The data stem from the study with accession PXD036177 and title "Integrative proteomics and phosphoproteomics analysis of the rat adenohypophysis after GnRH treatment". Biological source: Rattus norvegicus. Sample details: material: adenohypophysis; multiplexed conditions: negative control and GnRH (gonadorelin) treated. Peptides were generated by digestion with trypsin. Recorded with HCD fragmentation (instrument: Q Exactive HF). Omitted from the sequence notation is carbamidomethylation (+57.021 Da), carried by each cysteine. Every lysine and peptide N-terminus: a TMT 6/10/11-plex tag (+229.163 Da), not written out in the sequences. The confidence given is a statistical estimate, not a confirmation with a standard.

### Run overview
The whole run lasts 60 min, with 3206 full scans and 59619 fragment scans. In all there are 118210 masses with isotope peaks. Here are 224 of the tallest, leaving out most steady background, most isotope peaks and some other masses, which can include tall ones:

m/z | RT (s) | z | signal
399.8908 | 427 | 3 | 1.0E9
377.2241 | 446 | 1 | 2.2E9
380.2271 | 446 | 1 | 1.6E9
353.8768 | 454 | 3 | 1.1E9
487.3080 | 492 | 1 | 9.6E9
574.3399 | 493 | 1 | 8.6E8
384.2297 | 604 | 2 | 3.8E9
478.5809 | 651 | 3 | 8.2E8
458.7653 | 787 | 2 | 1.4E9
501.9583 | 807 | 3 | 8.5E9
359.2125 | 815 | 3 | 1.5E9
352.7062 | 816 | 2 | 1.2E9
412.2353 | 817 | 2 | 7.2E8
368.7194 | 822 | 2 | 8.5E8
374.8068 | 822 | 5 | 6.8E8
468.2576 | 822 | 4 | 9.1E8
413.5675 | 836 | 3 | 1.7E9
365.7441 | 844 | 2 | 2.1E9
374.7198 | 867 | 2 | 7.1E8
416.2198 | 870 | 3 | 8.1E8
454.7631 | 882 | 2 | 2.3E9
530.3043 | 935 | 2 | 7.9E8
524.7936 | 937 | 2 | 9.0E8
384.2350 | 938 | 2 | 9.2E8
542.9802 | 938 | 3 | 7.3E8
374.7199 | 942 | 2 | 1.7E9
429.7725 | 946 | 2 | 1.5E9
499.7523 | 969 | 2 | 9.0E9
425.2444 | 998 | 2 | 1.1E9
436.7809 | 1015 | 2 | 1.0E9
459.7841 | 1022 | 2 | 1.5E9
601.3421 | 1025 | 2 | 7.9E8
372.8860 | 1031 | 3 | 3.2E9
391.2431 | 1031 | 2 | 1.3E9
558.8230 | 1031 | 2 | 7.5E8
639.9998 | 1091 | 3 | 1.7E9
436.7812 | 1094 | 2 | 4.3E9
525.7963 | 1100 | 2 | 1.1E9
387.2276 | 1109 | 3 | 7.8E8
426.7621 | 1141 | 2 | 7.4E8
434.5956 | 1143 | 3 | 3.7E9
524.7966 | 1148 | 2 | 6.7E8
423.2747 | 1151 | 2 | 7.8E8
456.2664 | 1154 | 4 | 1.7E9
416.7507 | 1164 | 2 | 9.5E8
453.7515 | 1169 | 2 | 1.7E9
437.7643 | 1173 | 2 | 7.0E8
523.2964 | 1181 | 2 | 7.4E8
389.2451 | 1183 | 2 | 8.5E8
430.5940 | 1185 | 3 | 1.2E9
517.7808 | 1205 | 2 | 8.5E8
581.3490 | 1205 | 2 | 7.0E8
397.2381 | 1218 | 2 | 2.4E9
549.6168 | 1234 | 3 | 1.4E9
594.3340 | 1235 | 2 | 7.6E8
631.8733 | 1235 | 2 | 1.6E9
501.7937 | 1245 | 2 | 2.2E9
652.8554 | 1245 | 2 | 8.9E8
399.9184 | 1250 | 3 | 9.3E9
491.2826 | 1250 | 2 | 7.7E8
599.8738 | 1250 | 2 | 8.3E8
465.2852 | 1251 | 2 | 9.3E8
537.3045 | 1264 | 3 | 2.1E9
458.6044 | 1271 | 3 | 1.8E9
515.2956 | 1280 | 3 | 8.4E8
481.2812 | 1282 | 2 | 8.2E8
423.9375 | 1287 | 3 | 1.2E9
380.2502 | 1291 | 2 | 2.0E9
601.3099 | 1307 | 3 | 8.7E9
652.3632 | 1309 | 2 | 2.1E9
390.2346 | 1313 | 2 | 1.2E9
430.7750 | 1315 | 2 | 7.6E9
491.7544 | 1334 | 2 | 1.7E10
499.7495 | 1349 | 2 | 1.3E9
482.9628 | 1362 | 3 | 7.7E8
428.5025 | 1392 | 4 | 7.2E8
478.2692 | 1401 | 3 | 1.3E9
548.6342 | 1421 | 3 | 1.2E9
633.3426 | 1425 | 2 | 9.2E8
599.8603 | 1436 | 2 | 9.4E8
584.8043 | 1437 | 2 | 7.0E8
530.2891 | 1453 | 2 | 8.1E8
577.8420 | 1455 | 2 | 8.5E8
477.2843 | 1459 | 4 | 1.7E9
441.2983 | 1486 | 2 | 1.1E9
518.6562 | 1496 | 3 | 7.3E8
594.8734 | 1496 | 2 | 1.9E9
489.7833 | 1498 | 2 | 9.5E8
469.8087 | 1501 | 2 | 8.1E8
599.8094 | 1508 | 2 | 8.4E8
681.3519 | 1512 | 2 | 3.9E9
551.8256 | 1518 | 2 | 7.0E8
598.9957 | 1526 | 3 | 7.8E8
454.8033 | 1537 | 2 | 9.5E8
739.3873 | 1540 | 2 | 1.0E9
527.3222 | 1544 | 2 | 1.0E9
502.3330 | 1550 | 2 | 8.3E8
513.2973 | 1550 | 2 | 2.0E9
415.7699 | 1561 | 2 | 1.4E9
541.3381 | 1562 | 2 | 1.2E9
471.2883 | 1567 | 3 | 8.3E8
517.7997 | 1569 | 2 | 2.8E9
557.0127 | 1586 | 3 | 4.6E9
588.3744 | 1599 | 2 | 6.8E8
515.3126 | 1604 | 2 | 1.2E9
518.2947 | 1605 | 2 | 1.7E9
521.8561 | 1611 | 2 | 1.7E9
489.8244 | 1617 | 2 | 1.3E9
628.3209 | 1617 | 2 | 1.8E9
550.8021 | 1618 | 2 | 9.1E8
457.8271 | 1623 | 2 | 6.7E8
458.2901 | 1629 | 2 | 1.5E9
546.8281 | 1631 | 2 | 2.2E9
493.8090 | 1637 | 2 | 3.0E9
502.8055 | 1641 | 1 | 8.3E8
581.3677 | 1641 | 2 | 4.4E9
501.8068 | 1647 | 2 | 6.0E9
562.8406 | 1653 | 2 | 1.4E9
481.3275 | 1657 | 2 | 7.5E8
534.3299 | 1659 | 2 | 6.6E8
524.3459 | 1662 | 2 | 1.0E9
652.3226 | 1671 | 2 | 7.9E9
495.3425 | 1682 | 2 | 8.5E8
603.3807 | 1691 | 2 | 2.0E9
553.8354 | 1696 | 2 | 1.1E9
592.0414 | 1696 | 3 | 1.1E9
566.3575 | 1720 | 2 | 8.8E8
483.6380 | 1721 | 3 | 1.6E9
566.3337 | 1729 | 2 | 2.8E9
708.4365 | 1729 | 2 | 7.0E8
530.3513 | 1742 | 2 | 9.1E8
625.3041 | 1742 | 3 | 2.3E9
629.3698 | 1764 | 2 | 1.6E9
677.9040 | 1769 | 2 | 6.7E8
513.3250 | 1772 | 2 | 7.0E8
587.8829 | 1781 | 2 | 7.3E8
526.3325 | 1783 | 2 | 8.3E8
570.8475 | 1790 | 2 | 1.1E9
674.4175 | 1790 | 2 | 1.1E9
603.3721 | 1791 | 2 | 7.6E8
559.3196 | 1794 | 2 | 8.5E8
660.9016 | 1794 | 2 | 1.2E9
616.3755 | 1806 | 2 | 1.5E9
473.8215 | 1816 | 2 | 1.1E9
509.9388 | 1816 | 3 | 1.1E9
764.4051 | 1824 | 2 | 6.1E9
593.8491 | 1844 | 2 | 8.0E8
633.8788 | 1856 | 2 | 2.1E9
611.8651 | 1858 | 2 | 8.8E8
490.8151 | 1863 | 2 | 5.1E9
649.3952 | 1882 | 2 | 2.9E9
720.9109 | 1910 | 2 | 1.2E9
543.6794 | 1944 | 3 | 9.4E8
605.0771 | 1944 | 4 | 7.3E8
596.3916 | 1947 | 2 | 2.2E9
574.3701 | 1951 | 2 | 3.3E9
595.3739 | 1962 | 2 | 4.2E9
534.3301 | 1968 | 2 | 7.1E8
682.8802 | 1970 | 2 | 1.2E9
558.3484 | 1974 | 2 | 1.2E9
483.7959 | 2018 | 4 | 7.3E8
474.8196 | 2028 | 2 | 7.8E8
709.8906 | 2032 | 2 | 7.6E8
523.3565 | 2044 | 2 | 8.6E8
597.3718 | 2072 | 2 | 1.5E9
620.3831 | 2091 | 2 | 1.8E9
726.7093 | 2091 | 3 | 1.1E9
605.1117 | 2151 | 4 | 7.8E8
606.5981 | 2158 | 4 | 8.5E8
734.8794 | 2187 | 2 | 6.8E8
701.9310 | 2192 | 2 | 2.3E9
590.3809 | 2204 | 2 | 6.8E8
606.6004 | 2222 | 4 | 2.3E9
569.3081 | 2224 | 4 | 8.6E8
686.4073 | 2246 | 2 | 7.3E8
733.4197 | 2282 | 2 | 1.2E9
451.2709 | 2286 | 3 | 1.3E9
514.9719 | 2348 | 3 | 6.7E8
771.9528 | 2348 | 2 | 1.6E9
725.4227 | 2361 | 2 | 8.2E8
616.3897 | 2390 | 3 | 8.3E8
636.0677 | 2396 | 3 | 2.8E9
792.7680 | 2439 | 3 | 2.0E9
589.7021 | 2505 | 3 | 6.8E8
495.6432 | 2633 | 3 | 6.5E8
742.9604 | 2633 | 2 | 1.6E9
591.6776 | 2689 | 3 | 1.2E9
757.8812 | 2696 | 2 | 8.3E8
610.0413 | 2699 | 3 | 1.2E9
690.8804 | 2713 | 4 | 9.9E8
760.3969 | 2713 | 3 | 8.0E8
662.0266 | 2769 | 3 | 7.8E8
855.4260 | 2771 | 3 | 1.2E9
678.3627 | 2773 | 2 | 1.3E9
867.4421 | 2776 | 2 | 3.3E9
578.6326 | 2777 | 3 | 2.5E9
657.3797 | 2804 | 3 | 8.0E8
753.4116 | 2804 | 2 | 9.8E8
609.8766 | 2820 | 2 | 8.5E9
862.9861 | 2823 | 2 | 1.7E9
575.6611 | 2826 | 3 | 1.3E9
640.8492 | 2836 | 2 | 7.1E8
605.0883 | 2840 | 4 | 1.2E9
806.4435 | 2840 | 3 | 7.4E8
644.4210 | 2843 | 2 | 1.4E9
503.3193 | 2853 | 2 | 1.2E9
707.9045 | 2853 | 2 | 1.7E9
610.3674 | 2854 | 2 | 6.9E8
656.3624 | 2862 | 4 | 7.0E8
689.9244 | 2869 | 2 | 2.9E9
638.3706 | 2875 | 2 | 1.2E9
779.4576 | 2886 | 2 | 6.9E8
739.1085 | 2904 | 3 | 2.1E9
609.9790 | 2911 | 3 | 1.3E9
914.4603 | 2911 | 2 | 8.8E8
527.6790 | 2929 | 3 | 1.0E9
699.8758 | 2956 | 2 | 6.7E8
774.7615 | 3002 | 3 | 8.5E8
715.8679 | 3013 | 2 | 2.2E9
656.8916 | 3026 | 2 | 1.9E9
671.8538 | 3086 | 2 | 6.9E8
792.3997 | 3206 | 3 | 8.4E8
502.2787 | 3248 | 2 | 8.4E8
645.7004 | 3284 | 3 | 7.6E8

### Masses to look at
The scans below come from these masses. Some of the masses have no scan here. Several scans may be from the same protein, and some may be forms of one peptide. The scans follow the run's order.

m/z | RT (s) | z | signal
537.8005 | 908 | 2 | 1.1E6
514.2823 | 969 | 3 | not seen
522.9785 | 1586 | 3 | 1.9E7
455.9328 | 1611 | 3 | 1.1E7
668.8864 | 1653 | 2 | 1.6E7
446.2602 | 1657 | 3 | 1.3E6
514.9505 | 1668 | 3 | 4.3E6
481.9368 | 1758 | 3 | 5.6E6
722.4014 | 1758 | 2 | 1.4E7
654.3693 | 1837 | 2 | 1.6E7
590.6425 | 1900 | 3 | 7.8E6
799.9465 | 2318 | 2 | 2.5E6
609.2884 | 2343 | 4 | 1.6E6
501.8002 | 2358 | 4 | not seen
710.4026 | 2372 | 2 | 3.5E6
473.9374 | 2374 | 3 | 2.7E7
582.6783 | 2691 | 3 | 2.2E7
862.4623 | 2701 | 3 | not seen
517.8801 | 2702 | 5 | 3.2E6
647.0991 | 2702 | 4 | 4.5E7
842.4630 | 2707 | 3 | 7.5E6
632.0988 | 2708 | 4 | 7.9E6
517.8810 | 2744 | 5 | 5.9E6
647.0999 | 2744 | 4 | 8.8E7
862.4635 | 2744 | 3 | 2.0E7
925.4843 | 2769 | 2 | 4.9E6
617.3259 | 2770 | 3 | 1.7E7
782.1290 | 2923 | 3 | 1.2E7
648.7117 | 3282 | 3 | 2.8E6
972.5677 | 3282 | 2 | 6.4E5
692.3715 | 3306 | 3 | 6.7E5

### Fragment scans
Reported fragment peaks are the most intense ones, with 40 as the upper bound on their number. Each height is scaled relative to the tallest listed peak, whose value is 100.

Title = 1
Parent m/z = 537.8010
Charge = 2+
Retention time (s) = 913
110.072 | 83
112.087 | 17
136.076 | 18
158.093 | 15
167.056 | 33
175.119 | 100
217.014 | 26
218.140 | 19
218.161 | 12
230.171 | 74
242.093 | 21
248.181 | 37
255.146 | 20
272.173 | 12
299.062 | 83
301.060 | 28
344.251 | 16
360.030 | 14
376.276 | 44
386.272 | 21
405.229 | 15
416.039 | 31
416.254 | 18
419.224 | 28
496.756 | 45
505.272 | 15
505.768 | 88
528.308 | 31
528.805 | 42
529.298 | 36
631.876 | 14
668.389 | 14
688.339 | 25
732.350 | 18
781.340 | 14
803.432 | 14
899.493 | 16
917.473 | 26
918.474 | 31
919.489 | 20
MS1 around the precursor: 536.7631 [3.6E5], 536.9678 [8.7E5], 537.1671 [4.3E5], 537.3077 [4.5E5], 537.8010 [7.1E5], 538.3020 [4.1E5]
Marked peaks: 175.119: y1+ +R, 272.173: y2+ +P, 732.350: y6+, 803.432: b5+, 158.093: y1-NH3+, 255.146: y2-NH3+, 528.805: parent-H2O++, 112.087: imm R-NH3, 230.171: intact tag
Putative peptide: IACTQPR
Estimated confidence: 0.65
Other candidates: LAACSAPR, 0.25
The evidence is split between these peptides.
Source protein: Pre-mRNA-splicing factor ATP-dependent RNA helicase DHX16 (Dhx16, A0A9K3Y7B8), if the peptide is right

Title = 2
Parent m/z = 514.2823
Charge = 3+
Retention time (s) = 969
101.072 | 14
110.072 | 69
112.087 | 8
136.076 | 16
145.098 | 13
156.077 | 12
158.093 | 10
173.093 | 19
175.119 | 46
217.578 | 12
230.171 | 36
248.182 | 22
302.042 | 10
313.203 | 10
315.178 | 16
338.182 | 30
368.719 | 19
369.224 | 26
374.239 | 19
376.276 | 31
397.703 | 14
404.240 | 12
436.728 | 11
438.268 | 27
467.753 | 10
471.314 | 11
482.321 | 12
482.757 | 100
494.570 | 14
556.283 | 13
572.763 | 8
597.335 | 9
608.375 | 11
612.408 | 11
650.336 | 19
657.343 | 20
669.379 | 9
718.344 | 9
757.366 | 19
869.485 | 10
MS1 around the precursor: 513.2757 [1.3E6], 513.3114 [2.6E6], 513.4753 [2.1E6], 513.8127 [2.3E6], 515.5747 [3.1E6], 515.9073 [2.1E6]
Marked peaks: 175.119: y1+ +R, 471.314: b2+ +LQ, 608.375: b3+ +H, 368.719: b4++ +Q, 404.240: b5++ +A, 158.093: y1-NH3+, 315.178: y3-CH4SO+, 556.283: y6-CH4SO+, 101.072: imm Q, 110.072: imm H, 112.087: imm R-NH3, 230.171: intact tag, 369.224: b4++ iso1
Putative peptide: LQHQAIGPSGM(ox)R with an M+1 precursor
Estimated confidence: 0.30
Other candidates: LQHQAIGP(ox)SGMR with an M+1 precursor, 0.15
Localization is not certain.
Source protein: SIX homeobox 3 (Six3, A0ABK0LYU8), if the peptide is right

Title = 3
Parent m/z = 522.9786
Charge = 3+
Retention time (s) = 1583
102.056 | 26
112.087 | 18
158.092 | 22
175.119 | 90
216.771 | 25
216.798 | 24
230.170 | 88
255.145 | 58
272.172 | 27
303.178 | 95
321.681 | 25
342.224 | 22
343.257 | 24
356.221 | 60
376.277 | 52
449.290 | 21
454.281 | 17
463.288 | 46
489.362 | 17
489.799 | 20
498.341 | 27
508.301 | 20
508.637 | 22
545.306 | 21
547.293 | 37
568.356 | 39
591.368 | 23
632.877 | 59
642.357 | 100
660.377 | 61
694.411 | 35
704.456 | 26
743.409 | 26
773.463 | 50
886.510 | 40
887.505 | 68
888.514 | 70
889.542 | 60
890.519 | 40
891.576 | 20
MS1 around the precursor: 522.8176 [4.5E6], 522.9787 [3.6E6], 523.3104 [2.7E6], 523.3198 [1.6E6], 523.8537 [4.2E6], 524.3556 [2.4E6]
Marked peaks: 175.119: y1+ +R, 303.178: y2+ +Q, 545.306: y4+ +LE, 642.357: y5+ +P, 321.681: y5++, 743.409: y6+ +T, 356.221: b4++, 463.288: b6++ +IT, 568.356: b8++ +PL, 632.877: b9++ +E, 158.092: y1-NH3+, 694.411: b4-NH3+, 454.281: b6-H2O++, 102.056: imm E, 112.087: imm R-NH3, 230.170: intact tag
Putative peptide: RPVEITPLEQR
Estimated confidence: 0.99
Other candidates: none
Source protein: Coiled-coil domain-containing protein 90B, mitochondrial (Ccdc90b, Q4V897)

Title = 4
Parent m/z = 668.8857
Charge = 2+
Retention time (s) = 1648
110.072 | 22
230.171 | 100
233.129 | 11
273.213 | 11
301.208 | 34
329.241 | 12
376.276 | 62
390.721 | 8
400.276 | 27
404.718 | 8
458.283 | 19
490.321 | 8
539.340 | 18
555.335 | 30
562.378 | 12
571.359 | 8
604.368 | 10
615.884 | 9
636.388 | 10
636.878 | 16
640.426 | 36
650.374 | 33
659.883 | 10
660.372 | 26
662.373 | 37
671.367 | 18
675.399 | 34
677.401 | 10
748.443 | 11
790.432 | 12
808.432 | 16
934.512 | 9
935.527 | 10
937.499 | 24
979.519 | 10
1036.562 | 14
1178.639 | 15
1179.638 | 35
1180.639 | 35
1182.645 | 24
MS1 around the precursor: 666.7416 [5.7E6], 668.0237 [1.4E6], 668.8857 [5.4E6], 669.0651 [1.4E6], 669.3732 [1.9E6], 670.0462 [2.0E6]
Marked peaks: 376.276: y1+ +K, 490.321: y2+ +N, 604.368: y3+ +N, 675.399: y4+ +A, 790.432: y5+ +D, 937.499: y6+ +F, 1036.562: y7+ +V, 301.208: b1+ +A, 400.276: b2+ +V, 662.373: b4+ +FD, 273.213: a1+, 659.883: parent-H2O++, 660.372: parent-NH3++, 230.171: intact tag
Putative peptide: AVFDANNK
Estimated confidence: 0.99
Other candidates: none
Source protein: Active breakpoint cluster region-related protein (Abr, A0A0G2JTR4)

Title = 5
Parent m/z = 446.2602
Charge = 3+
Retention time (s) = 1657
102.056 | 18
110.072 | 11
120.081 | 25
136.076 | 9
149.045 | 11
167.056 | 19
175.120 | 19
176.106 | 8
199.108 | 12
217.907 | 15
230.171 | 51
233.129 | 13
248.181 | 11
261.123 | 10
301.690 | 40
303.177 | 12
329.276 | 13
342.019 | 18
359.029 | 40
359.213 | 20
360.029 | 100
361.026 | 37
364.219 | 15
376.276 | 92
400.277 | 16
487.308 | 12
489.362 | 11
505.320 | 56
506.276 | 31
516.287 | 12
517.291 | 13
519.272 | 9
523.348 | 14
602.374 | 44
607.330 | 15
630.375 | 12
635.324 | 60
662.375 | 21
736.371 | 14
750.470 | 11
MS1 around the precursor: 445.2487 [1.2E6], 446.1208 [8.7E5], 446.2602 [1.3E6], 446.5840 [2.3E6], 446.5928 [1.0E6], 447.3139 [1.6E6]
Same neutral mass as scan 4, in a different charge state and at about the same time. Recurring here: scan 4's b2+, b4+ and y1+.
Marked peaks: 376.276: y1+ +K, 400.277: b2+ +AV, 662.375: b4+ +FD, 120.081: imm F, 230.171: intact tag
Putative peptide: AVFDANNK
Estimated confidence: 0.90
Other candidates: none
Source protein: Active breakpoint cluster region-related protein (Abr, A0A0G2JTR4)

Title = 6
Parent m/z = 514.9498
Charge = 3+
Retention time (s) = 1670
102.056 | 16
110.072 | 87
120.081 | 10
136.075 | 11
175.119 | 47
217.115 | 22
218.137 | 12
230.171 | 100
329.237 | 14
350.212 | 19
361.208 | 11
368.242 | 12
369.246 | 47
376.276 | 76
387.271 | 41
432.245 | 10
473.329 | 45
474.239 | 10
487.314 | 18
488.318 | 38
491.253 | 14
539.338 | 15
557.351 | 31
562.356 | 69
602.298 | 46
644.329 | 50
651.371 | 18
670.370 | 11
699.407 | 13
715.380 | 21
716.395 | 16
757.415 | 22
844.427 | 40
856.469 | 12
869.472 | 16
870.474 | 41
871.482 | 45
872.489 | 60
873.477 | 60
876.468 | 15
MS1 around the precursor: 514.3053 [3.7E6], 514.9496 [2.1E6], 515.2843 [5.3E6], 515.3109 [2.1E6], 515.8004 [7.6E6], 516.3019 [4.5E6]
Marked peaks: 376.276: y1+ +K, 562.356: y2+ +W, 699.407: y3+ +H, 350.212: y3++, 474.239: b2+ +DE, 602.298: b3+ +Q, 715.380: b4+ +I, 844.427: b5+ +E, 491.253: b6++ +H, 102.056: imm E, 110.072: imm H, 230.171: intact tag
Putative peptide: DEQIEHWK
Estimated confidence: 0.99
Other candidates: none
Source protein: Lysine-specific histone demethylase (Kdm1a, A0ABK0LI04)

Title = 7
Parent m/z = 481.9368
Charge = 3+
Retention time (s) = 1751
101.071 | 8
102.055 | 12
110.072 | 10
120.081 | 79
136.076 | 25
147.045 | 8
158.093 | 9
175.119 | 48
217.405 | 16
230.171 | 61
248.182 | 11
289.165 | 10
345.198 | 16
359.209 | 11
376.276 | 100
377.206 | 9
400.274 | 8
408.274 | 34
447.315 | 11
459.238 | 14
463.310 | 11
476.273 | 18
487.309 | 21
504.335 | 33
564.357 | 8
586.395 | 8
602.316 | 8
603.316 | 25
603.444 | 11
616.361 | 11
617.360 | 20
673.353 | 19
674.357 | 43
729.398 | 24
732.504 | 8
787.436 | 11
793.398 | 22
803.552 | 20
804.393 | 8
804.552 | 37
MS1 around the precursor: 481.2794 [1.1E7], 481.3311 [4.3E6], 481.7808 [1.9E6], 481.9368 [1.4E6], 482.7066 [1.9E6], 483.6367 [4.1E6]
Marked peaks: 376.276: y1+ +K, 504.335: y2+ +Q, 377.206: b1+ +M(ox), 476.273: b2+ +V, 793.398: b5+ +TTD, 487.309: y2-NH3+, 729.398: b5-CH4SO+, 101.071: imm Q, 120.081: imm F, 230.171: intact tag
Putative peptide: M(ox)VTTDFQK
Estimated confidence: 0.99
Other candidates: none
Source protein: Proteasome subunit beta type-3 (Psmb3, P40112)

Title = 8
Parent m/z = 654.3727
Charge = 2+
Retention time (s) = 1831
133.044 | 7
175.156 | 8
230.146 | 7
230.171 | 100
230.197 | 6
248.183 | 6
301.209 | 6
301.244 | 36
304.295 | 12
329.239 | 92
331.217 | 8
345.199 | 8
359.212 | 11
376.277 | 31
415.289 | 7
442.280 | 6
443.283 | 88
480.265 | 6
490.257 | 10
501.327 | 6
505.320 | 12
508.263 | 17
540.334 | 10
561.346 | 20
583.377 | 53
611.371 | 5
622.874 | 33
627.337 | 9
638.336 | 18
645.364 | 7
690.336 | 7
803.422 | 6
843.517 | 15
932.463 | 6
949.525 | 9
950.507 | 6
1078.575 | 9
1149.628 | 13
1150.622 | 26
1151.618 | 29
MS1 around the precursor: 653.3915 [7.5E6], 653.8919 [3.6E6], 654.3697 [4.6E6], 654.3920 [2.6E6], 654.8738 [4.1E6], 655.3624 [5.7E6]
Marked peaks: 376.277: y1+ +K, 505.320: y2+ +E, 949.525: y6+, 359.212: b1+ +E, 490.257: b2+ +M, 690.336: b4+ +AE, 803.422: b5+ +L, 932.463: b6+ +E, 331.217: a1+, 645.364: parent-H2O++, 230.171: intact tag
Putative peptide: EMAELEK
Estimated confidence: 0.90
Other candidates: none
Source protein: COMM domain-containing protein 5 (Commd5, Q9ERR2)

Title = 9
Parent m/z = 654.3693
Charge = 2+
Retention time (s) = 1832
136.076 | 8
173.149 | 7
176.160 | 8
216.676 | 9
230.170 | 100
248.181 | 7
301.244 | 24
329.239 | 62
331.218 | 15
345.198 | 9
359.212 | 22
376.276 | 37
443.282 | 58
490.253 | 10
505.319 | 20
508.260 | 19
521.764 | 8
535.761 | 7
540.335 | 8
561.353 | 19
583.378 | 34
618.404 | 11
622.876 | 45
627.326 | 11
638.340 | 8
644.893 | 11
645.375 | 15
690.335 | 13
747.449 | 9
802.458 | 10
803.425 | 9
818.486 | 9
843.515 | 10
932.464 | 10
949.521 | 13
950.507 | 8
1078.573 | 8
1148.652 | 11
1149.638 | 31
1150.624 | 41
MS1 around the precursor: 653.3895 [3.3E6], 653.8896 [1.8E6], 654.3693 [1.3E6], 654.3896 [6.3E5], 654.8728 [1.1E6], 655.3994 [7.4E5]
The same precursor as scan 8 and at about the same time. The peaks in common include that scan's b1+, b2+, b4+, b5+, b6+, y1+, y2+ and y6+.
Marked peaks: 376.276: y1+ +K, 505.319: y2+ +E, 618.404: y3+ +L, 747.449: y4+ +E, 818.486: y5+ +A, 949.521: y6+ +M, 359.212: b1+ +E, 490.253: b2+ +M, 690.335: b4+ +AE, 803.425: b5+ +L, 932.464: b6+ +E, 331.218: a1+, 230.170: intact tag
Putative peptide: EMAELEK
Estimated confidence: 0.99
Other candidates: none
Source protein: COMM domain-containing protein 5 (Commd5, Q9ERR2)

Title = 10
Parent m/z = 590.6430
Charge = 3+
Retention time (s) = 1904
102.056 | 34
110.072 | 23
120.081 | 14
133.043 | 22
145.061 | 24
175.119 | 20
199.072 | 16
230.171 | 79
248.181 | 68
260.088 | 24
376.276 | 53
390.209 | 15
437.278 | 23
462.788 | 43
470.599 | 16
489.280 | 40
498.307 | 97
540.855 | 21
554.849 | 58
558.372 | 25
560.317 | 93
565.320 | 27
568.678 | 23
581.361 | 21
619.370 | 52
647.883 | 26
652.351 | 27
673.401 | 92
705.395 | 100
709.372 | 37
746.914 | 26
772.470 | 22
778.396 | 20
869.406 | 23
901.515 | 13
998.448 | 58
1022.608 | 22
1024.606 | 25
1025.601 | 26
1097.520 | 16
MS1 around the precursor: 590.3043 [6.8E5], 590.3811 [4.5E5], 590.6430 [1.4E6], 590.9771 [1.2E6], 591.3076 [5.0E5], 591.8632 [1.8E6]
Marked peaks: 175.119: y1+ +R, 390.209: y3+ +NT, 489.280: y4+ +V, 560.317: y5+ +A, 673.401: y6+ +I, 772.470: y7+ +V, 901.515: y8+ +E, 565.320: b3+ +YTA, 652.351: b4+ +S, 709.372: b5+ +G, 869.406: b6+ +C, 998.448: b7+ +E, 1097.520: b8+ +V, 102.056: imm E, 133.043: imm C(cam), 230.171: intact tag
Putative peptide: YTASGCEVIAVNTR
Estimated confidence: 0.99
Other candidates: none
Source protein: Lysine-specific histone demethylase (Kdm1a, A0ABK0LI04)

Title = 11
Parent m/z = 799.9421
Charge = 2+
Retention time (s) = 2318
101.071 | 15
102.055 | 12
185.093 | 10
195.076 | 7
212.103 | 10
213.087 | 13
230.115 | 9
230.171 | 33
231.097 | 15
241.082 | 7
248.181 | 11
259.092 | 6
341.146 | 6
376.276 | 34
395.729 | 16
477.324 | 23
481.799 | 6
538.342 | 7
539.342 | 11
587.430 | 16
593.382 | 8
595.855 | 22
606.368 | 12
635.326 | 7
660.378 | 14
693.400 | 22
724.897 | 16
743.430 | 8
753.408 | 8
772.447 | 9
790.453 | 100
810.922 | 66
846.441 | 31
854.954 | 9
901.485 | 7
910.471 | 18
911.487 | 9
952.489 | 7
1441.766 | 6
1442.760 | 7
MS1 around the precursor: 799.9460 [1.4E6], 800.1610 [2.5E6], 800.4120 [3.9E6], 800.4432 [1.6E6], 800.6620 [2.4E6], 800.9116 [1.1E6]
Marked peaks: 376.276: y1+ +K, 539.342: y2+ +Y, 101.071: imm Q, 230.171: intact tag
Putative peptide: MQQAGMALYK
Estimated confidence: 0.60
Other candidates: none
Source protein: N-alpha-acetyltransferase 25, NatB auxiliary subunit (Naa25, Q6QI44), if the peptide is right

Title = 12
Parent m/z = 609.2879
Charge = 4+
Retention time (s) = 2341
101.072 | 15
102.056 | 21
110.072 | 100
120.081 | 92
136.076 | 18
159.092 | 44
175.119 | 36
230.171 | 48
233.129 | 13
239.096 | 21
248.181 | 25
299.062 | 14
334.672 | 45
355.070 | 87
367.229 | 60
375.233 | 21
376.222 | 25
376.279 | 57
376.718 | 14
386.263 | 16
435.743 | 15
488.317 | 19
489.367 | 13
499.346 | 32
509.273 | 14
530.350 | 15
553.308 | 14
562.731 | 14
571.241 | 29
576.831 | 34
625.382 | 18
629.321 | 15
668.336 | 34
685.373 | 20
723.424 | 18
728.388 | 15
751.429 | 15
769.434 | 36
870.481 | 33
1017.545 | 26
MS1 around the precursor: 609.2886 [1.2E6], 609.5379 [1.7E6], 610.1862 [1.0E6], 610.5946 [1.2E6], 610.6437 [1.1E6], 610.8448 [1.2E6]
Marked peaks: 175.119: y1+ +R, 375.233: y3+ +TV, 488.317: y4+ +L, 625.382: y5+ +H, 769.434: y7+ +GS, 870.481: y8+ +T, 435.743: y8++, 1017.545: y9+ +F, 509.273: y9++, 367.229: b1+ +H, 553.308: b2+ +W, 668.336: b3+ +D, 334.672: b3++, 571.241: b7++, 751.429: y7-H2O+, 562.731: b7-NH3++, 101.072: imm Q, 102.056: imm E, 110.072: imm H, 120.081: imm F, 159.092: imm W, 230.171: intact tag
Putative peptide: HWDQDDDFEFTGSHLTVR
Estimated confidence: 0.99
Other candidates: none
Source protein: Lysine-specific histone demethylase (Kdm1a, A0ABK0LI04)

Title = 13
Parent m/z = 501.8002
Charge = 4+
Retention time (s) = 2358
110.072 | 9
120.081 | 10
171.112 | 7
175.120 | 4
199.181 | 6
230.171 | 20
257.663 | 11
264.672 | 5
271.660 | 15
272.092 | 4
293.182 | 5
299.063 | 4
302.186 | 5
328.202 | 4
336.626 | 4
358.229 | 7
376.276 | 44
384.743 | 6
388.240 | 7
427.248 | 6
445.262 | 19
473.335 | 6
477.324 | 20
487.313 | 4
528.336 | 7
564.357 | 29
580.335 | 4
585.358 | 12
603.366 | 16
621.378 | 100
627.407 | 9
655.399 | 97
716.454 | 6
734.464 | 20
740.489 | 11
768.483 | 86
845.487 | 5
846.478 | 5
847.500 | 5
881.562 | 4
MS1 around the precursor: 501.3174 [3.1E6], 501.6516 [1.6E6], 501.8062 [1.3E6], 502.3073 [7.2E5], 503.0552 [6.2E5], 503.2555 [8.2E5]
Marked peaks: nothing assigned
Putative peptide: no confident match
A peptide near this m/z would explain some peaks: QSPLLIGSTK/3 at m/z 501.32, with 376.276: y1+, 445.262: b2+, 477.324: y2+, 564.357: y3+, 621.378: y4+, 655.399: b4+, 734.464: y5+, 768.483: b5+, 881.562: b6+

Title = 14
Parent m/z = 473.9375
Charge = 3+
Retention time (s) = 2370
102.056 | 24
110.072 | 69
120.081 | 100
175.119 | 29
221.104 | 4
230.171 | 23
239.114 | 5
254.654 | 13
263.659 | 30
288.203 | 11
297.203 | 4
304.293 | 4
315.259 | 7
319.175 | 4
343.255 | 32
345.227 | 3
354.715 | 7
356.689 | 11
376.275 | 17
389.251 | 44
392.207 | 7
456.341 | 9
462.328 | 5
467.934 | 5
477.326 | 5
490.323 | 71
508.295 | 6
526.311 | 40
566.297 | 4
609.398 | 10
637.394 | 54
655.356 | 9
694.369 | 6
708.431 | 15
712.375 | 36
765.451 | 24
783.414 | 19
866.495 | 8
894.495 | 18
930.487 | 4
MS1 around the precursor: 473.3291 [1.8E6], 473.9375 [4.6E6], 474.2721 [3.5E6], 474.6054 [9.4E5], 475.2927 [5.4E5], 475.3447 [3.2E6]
Marked peaks: 175.119: y1+ +R, 288.203: y2+ +I, 389.251: y3+ +T, 526.311: y4+ +H, 263.659: y4++, 655.356: y5+ +E, 712.375: y6+ +G, 356.689: y6++, 783.414: y7+ +A, 392.207: y7++, 930.487: y8+ +F, 343.255: b1+ +L, 490.323: b2+ +F, 637.394: b3+ +F, 708.431: b4+ +A, 765.451: b5+ +G, 894.495: b6+ +E, 508.295: y4-H2O+, 254.654: y4-H2O++, 319.175: y5-H2O++, 694.369: y6-H2O+, 315.259: a1+, 462.328: a2+, 609.398: a3+, 866.495: a6+, 467.934: parent-H2O+++, 221.104: internal-HT-H2O, 239.114: internal-HT, 102.056: imm E, 110.072: imm H, 120.081: imm F, 230.171: intact tag
Putative peptide: LFFAGEHTIR
Estimated confidence: 0.99
Other candidates: none
Source protein: Lysine-specific histone demethylase (Kdm1a, A0ABK0LI04)

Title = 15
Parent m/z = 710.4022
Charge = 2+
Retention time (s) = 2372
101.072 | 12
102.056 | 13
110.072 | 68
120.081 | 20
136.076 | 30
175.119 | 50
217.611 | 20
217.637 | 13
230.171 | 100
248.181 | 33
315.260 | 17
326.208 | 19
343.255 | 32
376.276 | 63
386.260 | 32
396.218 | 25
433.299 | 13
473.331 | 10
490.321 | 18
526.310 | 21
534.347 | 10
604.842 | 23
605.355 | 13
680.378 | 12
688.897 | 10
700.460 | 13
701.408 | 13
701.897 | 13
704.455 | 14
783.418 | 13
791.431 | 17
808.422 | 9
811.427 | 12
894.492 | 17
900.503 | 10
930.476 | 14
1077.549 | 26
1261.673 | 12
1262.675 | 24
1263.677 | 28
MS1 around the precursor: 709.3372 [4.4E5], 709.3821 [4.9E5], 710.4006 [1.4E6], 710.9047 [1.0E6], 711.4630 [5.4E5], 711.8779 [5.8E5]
The same neutral mass as scan 14, at another charge and at about the same time. Recurring here: that scan's b1+, b2+, b6+, y1+, y4+, y7+ and y8+.
Marked peaks: 175.119: y1+ +R, 526.310: y4+ +HTI, 783.418: y7+ +AGE, 930.476: y8+ +F, 1077.549: y9+ +F, 343.255: b1+ +L, 490.321: b2+ +F, 894.492: b6+, 315.260: a1+, 102.056: imm E, 110.072: imm H, 120.081: imm F, 230.171: intact tag
Putative peptide: LFFAGEHTIR
Estimated confidence: 0.99
Other candidates: none
Source protein: Lysine-specific histone demethylase (Kdm1a, A0ABK0LI04)

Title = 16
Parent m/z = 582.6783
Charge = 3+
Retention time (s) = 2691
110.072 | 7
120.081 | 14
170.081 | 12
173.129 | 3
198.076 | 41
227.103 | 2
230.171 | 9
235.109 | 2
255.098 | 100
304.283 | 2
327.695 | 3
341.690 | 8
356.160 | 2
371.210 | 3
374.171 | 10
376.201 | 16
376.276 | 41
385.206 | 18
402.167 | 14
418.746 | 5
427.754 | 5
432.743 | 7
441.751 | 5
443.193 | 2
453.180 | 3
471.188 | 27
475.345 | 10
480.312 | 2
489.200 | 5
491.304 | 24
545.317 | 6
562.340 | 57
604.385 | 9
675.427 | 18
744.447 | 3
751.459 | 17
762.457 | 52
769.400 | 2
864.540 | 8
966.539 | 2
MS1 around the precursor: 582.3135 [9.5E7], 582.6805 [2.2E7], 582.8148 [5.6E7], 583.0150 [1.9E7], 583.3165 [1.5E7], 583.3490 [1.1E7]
Marked peaks: 376.276: y1+ +K, 475.345: y2+ +V, 604.385: y3+ +E, 751.459: y4+ +F, 864.540: y5+ +I, 545.317: b3+ +DVT, 341.690: b4++ +H, 769.400: b5+ +S, 385.206: b5++, 441.751: b6++ +I, 480.312: y6-H2O++, 376.201: b5-H2O++, 432.743: b6-H2O++, 110.072: imm H, 120.081: imm F, 230.171: intact tag
Putative peptide: DVTHSIIFEVK
Estimated confidence: 0.99
Other candidates: none
Source protein: Ubiquitin-like modifier-activating enzyme ATG7 (Atg7, Q641Y5)

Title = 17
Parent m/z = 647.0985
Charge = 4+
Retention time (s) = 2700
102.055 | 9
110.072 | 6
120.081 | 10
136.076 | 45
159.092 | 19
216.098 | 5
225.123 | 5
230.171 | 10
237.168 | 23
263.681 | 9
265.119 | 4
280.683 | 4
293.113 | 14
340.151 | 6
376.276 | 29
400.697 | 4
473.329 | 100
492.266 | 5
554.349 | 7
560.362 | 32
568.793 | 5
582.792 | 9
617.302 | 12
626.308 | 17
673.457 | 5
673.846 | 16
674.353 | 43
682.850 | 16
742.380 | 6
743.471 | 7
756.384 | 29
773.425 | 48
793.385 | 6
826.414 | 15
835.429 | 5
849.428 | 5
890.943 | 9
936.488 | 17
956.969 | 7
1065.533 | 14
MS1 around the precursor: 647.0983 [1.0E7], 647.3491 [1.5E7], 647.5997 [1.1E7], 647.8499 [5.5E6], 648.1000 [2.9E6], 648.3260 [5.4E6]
Marked peaks: 376.276: y1+ +K, 473.329: y2+ +P, 237.168: y2++, 560.362: y3+ +S, 280.683: y3++, 492.266: b2+ +FN(deam), 400.697: b6++, 582.792: b9++ +INH, 626.308: b10++ +S, 682.850: b11++ +I, 756.384: b12++ +F, 849.428: b13++ +W, 956.969: b15++ +TN, 617.302: b10-H2O++, 673.846: b11-H2O++, 890.943: b14-H2O++, 216.098: internal-TN, 110.072: imm H, 120.081: imm F, 159.092: imm W, 230.171: intact tag
Putative peptide: FN(deam)GGGHINHSIFWTNLSPK
Estimated confidence: 0.95
Other candidates: none
Source protein: Superoxide dismutase [Mn], mitochondrial (Sod2, P07895)

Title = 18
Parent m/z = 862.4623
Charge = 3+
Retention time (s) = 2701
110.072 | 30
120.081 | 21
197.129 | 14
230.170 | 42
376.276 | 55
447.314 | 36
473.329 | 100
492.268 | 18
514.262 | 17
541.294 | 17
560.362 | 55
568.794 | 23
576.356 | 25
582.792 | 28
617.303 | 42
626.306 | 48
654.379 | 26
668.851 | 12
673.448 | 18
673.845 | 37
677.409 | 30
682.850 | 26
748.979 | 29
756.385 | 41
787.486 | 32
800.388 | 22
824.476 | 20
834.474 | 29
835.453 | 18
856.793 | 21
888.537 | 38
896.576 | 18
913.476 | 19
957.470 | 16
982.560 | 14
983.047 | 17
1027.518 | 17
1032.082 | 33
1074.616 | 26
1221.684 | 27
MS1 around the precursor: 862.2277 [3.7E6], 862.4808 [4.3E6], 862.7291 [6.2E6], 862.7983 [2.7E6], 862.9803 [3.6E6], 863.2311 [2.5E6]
Same neutral mass as scan 17, at another charge and at about the same time. Recurring here: that scan's b2+, b9++, b10++, b11++, b12++, y1+, y2+ and y3+.
Marked peaks: 376.276: y1+ +K, 473.329: y2+ +P, 560.362: y3+ +S, 673.448: y4+ +L, 787.486: y5+ +N, 888.537: y6+ +T, 1074.616: y7+ +W, 1221.684: y8+ +F, 492.268: b2+ +FN(deam), 800.388: b6+, 913.476: b7+ +I, 1027.518: b8+ +N, 514.262: b8++, 582.792: b9++ +H, 626.306: b10++ +S, 682.850: b11++ +I, 756.385: b12++ +F, 617.303: b10-H2O++, 673.845: b11-H2O++, 856.793: parent-NH3+++, 110.072: imm H, 120.081: imm F, 230.170: intact tag
Putative peptide: FN(deam)GGGHINHSIFWTNLSPK
Estimated confidence: 0.95
Other candidates: none
Source protein: Superoxide dismutase [Mn], mitochondrial (Sod2, P07895)

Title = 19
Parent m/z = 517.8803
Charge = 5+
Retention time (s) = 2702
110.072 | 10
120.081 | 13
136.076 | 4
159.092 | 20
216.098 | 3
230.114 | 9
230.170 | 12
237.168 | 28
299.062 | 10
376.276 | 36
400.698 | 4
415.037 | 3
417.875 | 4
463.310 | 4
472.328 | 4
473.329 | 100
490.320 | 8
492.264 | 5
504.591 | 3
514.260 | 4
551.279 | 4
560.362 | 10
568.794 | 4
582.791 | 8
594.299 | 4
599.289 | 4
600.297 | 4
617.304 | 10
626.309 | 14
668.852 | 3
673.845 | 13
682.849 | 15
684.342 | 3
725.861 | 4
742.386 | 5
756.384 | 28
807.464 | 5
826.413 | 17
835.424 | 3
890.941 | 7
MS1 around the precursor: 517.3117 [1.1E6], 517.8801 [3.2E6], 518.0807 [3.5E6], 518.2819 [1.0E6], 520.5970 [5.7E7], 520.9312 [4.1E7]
Same neutral mass as scan 18, at another charge and at about the same time. Recurring here: that scan's b8++, b9++, b10++, b11++, b12++, y1+, y2+ and y3+.
Marked peaks: 376.276: y1+ +K, 473.329: y2+ +P, 237.168: y2++, 560.362: y3+ +S, 492.264: b2+ +FN(deam), 400.698: b6++, 514.260: b8++ +IN, 582.791: b9++ +H, 626.309: b10++ +S, 417.875: b10+++, 682.849: b11++ +I, 756.384: b12++ +F, 504.591: b12+++, 600.297: b14+++ +WT, 617.304: b10-H2O++, 673.845: b11-H2O++, 890.941: b14-H2O++, 216.098: internal-TN, 110.072: imm H, 120.081: imm F, 159.092: imm W, 230.170: intact tag
Putative peptide: FN(deam)GGGHINHSIFWTNLSPK
Estimated confidence: 0.95
Other candidates: none
Source protein: Superoxide dismutase [Mn], mitochondrial (Sod2, P07895)

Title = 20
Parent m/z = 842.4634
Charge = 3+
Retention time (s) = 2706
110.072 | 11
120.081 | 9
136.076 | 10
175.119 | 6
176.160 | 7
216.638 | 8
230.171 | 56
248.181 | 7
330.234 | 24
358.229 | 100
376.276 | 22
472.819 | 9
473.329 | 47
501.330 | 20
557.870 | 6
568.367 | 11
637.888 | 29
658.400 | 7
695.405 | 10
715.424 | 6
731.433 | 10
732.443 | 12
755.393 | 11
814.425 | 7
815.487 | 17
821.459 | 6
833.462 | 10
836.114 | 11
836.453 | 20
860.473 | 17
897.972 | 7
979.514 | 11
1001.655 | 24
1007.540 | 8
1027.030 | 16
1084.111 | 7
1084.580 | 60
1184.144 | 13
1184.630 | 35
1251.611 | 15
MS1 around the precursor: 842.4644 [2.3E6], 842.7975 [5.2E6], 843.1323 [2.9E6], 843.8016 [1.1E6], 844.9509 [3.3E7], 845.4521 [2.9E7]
Marked peaks: 376.276: y1+ +K, 473.329: y2+ +P, 472.819: y5++ +GGK, 1001.655: y6+ +G, 501.330: y6++, 557.870: y7++ +L, 637.888: y8++ +C, 695.405: y9++ +D, 833.462: y11++ +FE, 897.972: y12++ +E, 979.514: y13++ +Y, 1084.580: y15++ +PL, 358.229: b1+ +Q, 568.367: b3+ +PL, 731.433: b4+ +Y, 860.473: b5+ +E, 1007.540: b6+ +F, 1251.611: b8+ +ED, 1027.030: b14++, 330.234: a1+, 836.453: parent-H2O+++, 120.081: imm F, 136.076: imm Y, 230.171: intact tag
Putative peptide: QPLYEFEDCLGGGKPK
Estimated confidence: 0.99
Other candidates: none
Source protein: Ubiquitin-like modifier-activating enzyme ATG7 (Atg7, Q641Y5)

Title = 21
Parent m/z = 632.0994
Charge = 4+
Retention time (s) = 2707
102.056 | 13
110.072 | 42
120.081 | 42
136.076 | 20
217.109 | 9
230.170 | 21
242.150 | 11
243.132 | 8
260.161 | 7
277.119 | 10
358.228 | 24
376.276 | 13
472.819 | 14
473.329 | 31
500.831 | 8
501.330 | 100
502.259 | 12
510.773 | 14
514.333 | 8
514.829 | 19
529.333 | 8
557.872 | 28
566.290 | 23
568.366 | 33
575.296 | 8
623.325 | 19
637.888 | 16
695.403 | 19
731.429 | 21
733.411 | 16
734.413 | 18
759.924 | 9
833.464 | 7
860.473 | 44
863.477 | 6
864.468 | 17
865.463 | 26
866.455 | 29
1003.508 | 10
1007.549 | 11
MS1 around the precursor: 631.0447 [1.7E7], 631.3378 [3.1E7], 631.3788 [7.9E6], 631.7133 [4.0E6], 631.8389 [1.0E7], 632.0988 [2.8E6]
The same neutral mass as scan 20, in a different charge state and at about the same time. Recurring here: that scan's y1+, y2+, y5++, y6++, y7++, y8++, y9++ and y11++.
Marked peaks: 376.276: y1+ +K, 473.329: y2+ +P, 472.819: y5++ +GGK, 501.330: y6++ +G, 557.872: y7++ +L, 637.888: y8++ +C, 695.403: y9++ +D, 759.924: y10++ +E, 833.464: y11++ +F, 358.228: b1+ +Q, 568.366: b3+ +PL, 731.429: b4+ +Y, 860.473: b5+ +E, 1007.549: b6+ +F, 277.119: internal-EF, 529.333: internal-GGGK, 102.056: imm E, 120.081: imm F, 136.076: imm Y, 230.170: intact tag
Putative peptide: QPLYEFEDCLGGGKPK
Estimated confidence: 0.99
Other candidates: none
Source protein: Ubiquitin-like modifier-activating enzyme ATG7 (Atg7, Q641Y5)

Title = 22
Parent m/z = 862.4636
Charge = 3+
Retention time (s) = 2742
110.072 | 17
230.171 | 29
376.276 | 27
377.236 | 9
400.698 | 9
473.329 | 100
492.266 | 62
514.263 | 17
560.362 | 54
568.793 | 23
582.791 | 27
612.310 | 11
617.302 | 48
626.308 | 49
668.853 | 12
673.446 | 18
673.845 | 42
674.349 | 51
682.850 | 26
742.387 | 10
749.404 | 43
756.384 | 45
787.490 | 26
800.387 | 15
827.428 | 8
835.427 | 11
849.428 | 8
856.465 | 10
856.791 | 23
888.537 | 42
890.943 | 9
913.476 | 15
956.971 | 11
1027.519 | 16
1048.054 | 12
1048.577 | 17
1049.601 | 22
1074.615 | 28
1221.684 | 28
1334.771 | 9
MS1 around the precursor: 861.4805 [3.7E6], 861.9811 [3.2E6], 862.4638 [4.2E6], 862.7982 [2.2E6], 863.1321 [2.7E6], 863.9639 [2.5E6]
Same neutral mass as scan 19, at another charge. Recurring here: that scan's b8++, b9++, b10++, b11++, b12++, y1+, y2+ and y3+.
Marked peaks: 376.276: y1+ +K, 473.329: y2+ +P, 560.362: y3+ +S, 673.446: y4+ +L, 787.490: y5+ +N, 888.537: y6+ +T, 1074.615: y7+ +W, 1221.684: y8+ +F, 1334.771: y9+ +I, 377.236: b1+ +F, 492.266: b2+ +N(deam), 800.387: b6+, 400.698: b6++, 913.476: b7+ +I, 1027.519: b8+ +N, 514.263: b8++, 582.791: b9++ +H, 626.308: b10++ +S, 682.850: b11++ +I, 756.384: b12++ +F, 849.428: b13++ +W, 956.971: b15++ +TN, 617.302: b10-H2O++, 673.845: b11-H2O++, 890.943: b14-H2O++, 856.465: parent-H2O+++, 856.791: parent-NH3+++, 110.072: imm H, 230.171: intact tag, 674.349: b11-H2O++ iso1
Putative peptide: FN(deam)GGGHINHSIFWTNLSPK
Estimated confidence: 0.98
Other candidates: none
Source protein: Superoxide dismutase [Mn], mitochondrial (Sod2, P07895)

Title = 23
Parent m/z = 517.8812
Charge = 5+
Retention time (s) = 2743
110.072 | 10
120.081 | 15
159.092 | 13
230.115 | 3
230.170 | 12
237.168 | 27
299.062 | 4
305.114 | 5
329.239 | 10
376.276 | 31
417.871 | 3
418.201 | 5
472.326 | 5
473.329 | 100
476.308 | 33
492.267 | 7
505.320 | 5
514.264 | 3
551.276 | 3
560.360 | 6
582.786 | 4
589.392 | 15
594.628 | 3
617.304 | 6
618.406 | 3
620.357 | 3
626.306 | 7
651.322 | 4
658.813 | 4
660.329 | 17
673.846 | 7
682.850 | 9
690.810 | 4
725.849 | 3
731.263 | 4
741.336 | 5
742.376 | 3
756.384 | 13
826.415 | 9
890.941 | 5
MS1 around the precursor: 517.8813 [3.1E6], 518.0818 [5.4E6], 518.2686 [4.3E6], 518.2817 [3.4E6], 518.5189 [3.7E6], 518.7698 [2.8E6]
The same neutral mass as scan 22, at another charge and at about the same time. Recurring here: that scan's b8++, b9++, b10++, b11++, b12++, y1+, y2+ and y3+.
Marked peaks: 376.276: y1+ +K, 473.329: y2+ +P, 237.168: y2++, 560.360: y3+ +S, 492.267: b2+ +FN(deam), 514.264: b8++, 582.786: b9++ +H, 626.306: b10++ +S, 417.871: b10+++, 682.850: b11++ +I, 756.384: b12++ +F, 617.304: b10-H2O++, 673.846: b11-H2O++, 890.941: b14-H2O++, 110.072: imm H, 120.081: imm F, 159.092: imm W, 230.170: intact tag
Putative peptide: FN(deam)GGGHINHSIFWTNLSPK
Estimated confidence: 0.95
Other candidates: none
Source protein: Superoxide dismutase [Mn], mitochondrial (Sod2, P07895)

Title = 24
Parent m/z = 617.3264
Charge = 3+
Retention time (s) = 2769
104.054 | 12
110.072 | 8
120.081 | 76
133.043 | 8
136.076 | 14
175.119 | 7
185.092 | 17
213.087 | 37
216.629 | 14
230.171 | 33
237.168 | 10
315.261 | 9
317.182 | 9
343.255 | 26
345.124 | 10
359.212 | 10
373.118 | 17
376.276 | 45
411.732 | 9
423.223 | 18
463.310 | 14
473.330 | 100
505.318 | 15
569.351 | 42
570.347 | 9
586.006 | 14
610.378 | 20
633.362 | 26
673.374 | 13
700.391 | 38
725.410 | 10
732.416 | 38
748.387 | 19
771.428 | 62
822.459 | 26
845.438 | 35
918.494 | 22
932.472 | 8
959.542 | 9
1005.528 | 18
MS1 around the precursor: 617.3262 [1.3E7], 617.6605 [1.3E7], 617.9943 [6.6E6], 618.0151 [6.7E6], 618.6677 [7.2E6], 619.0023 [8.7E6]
Marked peaks: 376.276: y1+ +K, 473.330: y2+ +P, 237.168: y2++, 633.362: y3+ +C, 317.182: y3++, 748.387: y4+ +D, 845.438: y5+ +P, 423.223: y5++, 932.472: y6+ +S, 343.255: b1+ +L, 569.351: b3+ +PE, 700.391: b4+ +M, 771.428: b5+ +A, 918.494: b6+ +F, 1005.528: b7+ +S, 315.261: a1+, 185.092: internal-SP, 213.087: internal-PD, 373.118: internal-PDC, 104.054: imm M, 120.081: imm F, 133.043: imm C(cam), 230.171: intact tag
Putative peptide: LPEMAFSPDCPK
Estimated confidence: 0.99
Other candidates: none
Source protein: Ubiquitin-like modifier-activating enzyme ATG7 (Atg7, Q641Y5)

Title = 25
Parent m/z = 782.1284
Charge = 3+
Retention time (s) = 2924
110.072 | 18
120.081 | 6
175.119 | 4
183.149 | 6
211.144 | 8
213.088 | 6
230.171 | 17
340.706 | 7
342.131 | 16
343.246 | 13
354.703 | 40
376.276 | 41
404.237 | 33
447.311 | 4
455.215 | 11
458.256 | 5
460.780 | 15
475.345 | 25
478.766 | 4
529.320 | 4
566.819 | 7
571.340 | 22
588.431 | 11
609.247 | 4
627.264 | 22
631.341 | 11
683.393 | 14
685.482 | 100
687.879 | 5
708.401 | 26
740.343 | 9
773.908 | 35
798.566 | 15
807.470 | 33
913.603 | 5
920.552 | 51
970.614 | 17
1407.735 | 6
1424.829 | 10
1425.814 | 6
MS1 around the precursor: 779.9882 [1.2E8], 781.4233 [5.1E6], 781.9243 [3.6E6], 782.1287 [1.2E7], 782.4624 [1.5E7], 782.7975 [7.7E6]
Marked peaks: 376.276: y1+ +K, 475.345: y2+ +V, 588.431: y3+ +L, 685.482: y4+ +P, 343.246: y4++, 798.566: y5+ +L, 970.614: y7+ +GD, 1424.829: y11+, 458.256: b2+ +NN, 571.340: b3+ +L, 708.401: b4+ +H, 354.703: b4++, 807.470: b5+ +V, 404.237: b5++, 920.552: b6+ +L, 460.780: b6++, 566.819: b8++ +PD, 631.341: b9++ +E, 687.879: b10++ +L, 773.908: b12++ +GD, 183.149: internal-LP-CO, 211.144: internal-LP, 213.088: internal-PD, 342.131: internal-PDE, 455.215: internal-LPDE, 627.264: internal-PDELGD, 110.072: imm H, 230.171: intact tag
Putative peptide: NNLHVLPDELGDLPLVK
Estimated confidence: 0.99
Other candidates: none
Source protein: Leucine rich repeats and calponin homology domain containing 2 (Lrch2, A0ABK0LZI9)

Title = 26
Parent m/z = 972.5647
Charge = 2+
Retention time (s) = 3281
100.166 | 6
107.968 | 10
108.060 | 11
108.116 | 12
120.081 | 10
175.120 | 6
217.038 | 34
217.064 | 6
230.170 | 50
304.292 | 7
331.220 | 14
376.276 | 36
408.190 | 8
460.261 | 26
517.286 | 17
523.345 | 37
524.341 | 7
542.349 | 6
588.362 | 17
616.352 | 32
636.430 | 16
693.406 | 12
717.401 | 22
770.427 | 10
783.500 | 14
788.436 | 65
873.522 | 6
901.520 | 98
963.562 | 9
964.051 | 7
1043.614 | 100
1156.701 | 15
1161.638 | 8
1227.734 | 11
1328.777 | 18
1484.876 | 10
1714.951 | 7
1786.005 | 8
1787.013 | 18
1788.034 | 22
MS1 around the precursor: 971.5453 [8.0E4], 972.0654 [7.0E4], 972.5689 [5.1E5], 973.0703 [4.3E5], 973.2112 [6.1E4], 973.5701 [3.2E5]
Marked peaks: 376.276: y1+ +K, 523.345: y2+ +F, 636.430: y3+ +L, 783.500: y4+ +F, 1043.614: y6+ +PY, 1156.701: y7+ +L, 1227.734: y8+ +A, 1328.777: y9+ +T, 1484.876: y11+ +GV, 331.220: b1+ +T, 460.261: b2+ +E, 517.286: b3+ +G, 616.352: b4+ +V, 717.401: b5+ +T, 788.436: b6+ +A, 901.520: b7+ +L, 1161.638: b9+ +PY, 770.427: b6-H2O+, 873.522: a7+, 963.562: parent-H2O++, 964.051: parent-NH3++, 408.190: internal-PYF, 120.081: imm F, 230.170: intact tag
Putative peptide: TEGVTALPYFLFK
Estimated confidence: 0.99
Other candidates: none
Source protein: Ubiquitin-like modifier-activating enzyme ATG7 (Atg7, Q641Y5)

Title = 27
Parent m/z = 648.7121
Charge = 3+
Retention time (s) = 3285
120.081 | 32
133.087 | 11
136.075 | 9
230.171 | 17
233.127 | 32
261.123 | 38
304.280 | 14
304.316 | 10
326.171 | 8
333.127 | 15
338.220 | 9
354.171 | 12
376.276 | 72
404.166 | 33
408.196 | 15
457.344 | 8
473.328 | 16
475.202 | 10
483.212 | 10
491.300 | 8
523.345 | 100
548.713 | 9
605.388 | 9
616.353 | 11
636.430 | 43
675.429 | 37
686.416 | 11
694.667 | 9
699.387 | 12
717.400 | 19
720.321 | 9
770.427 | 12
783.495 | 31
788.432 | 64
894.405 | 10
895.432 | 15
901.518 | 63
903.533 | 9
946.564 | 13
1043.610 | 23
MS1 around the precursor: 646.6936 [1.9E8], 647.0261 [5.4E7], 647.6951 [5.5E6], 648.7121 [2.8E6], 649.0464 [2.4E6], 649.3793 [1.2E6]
The same neutral mass as scan 26, at another charge and at about the same time. The peaks in common include that scan's b5+, b6+, b7+, y1+, y2+, y3+, y4+ and y6+.
Marked peaks: 376.276: y1+ +K, 523.345: y2+ +F, 636.430: y3+ +L, 783.495: y4+ +F, 946.564: y5+ +Y, 1043.610: y6+ +P, 616.353: b4+, 717.400: b5+ +T, 788.432: b6+ +A, 901.518: b7+ +L, 699.387: b5-H2O+, 770.427: b6-H2O+, 233.127: internal-PY-CO, 261.123: internal-PY, 120.081: imm F, 136.075: imm Y, 230.171: intact tag
Putative peptide: TEGVTALPYFLFK
Estimated confidence: 0.99
Other candidates: none
Source protein: Ubiquitin-like modifier-activating enzyme ATG7 (Atg7, Q641Y5)

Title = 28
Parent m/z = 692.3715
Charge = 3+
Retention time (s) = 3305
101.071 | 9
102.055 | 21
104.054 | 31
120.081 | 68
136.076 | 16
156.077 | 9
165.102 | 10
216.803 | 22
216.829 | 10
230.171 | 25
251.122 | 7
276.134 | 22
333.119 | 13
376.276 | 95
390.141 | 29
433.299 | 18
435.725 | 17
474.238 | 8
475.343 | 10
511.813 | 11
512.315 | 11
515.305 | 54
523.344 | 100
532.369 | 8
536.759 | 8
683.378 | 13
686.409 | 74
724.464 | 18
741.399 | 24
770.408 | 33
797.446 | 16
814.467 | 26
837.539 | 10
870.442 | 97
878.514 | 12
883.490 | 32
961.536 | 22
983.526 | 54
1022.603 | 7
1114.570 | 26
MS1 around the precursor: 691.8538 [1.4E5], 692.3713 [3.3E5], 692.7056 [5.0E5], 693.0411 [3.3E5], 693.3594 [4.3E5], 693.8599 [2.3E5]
Marked peaks: 376.276: y1+ +K, 523.344: y2+ +F, 686.409: y3+ +Y, 814.467: y4+ +Q, 961.536: y5+ +F, 515.305: b3+ +LGD, 741.399: b5+ +PE, 870.442: b6+ +E, 983.526: b7+ +L, 1114.570: b8+ +M, 797.446: y4-NH3+, 276.134: internal-FQ, 101.071: imm Q, 102.055: imm E, 104.054: imm M, 120.081: imm F, 136.076: imm Y, 230.171: intact tag
Putative peptide: LGDPEELMFQYFK
Estimated confidence: 0.99
Other candidates: none
Source protein: N-alpha-acetyltransferase 25, NatB auxiliary subunit (Naa25, Q6QI44)

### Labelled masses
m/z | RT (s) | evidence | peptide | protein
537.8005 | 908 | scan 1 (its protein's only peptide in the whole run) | IACTQPR (uncertain) | Dhx16, if the peptide is right (rests on one peptide)
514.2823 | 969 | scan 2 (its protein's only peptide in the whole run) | LQHQAIGPSGM(ox)R with an M+1 precursor (only a guess) | Six3, if the peptide is right (rests on one peptide)
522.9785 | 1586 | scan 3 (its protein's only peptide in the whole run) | RPVEITPLEQR | Ccdc90b (rests on one peptide)
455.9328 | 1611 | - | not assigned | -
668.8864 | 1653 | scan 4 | AVFDANNK | Abr
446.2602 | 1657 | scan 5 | AVFDANNK | Abr
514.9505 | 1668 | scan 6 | DEQIEHWK | Kdm1a
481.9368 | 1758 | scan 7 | M(ox)VTTDFQK | Psmb3
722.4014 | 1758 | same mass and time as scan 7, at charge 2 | M(ox)VTTDFQK | Psmb3
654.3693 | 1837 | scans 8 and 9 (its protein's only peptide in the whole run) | EMAELEK | Commd5 (rests on one peptide)
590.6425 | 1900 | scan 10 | YTASGCEVIAVNTR | Kdm1a
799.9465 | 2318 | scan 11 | MQQAGMALYK (uncertain) | Naa25, if the peptide is right
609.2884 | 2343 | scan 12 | HWDQDDDFEFTGSHLTVR | Kdm1a
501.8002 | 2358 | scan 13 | not assigned | -
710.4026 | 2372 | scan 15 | LFFAGEHTIR | Kdm1a
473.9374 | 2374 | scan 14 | LFFAGEHTIR | Kdm1a
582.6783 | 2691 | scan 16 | DVTHSIIFEVK | Atg7
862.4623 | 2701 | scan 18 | FN(deam)GGGHINHSIFWTNLSPK | Sod2
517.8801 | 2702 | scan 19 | FN(deam)GGGHINHSIFWTNLSPK | Sod2
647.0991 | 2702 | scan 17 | FN(deam)GGGHINHSIFWTNLSPK | Sod2
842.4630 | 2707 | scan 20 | QPLYEFEDCLGGGKPK | Atg7
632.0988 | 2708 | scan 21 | QPLYEFEDCLGGGKPK | Atg7
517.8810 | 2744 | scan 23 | FN(deam)GGGHINHSIFWTNLSPK | Sod2
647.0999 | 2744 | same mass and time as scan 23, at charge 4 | FN(deam)GGGHINHSIFWTNLSPK | Sod2
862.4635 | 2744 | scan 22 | FN(deam)GGGHINHSIFWTNLSPK | Sod2
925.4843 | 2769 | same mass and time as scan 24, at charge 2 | LPEMAFSPDCPK | Atg7
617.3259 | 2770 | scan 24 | LPEMAFSPDCPK | Atg7
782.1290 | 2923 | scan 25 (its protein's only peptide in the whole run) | NNLHVLPDELGDLPLVK | Lrch2 (rests on one peptide)
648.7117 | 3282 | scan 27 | TEGVTALPYFLFK | Atg7
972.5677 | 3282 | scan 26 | TEGVTALPYFLFK | Atg7
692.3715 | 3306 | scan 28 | LGDPEELMFQYFK | Naa25

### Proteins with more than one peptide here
- Scans 6, 10, 12, 14 and 15: 4 peptides of Lysine-specific histone demethylase (Kdm1a, A0ABK0LI04). These scans cover residues 425-432, 551-568, 595-608 and 796-805 of its 860 residues.
- Scans 16, 20, 21, 24, 26 and 27: 4 peptides of Ubiquitin-like modifier-activating enzyme ATG7 (Atg7, Q641Y5). These scans cover residues 186-198, 274-296 and 394-409 of its 698 residues.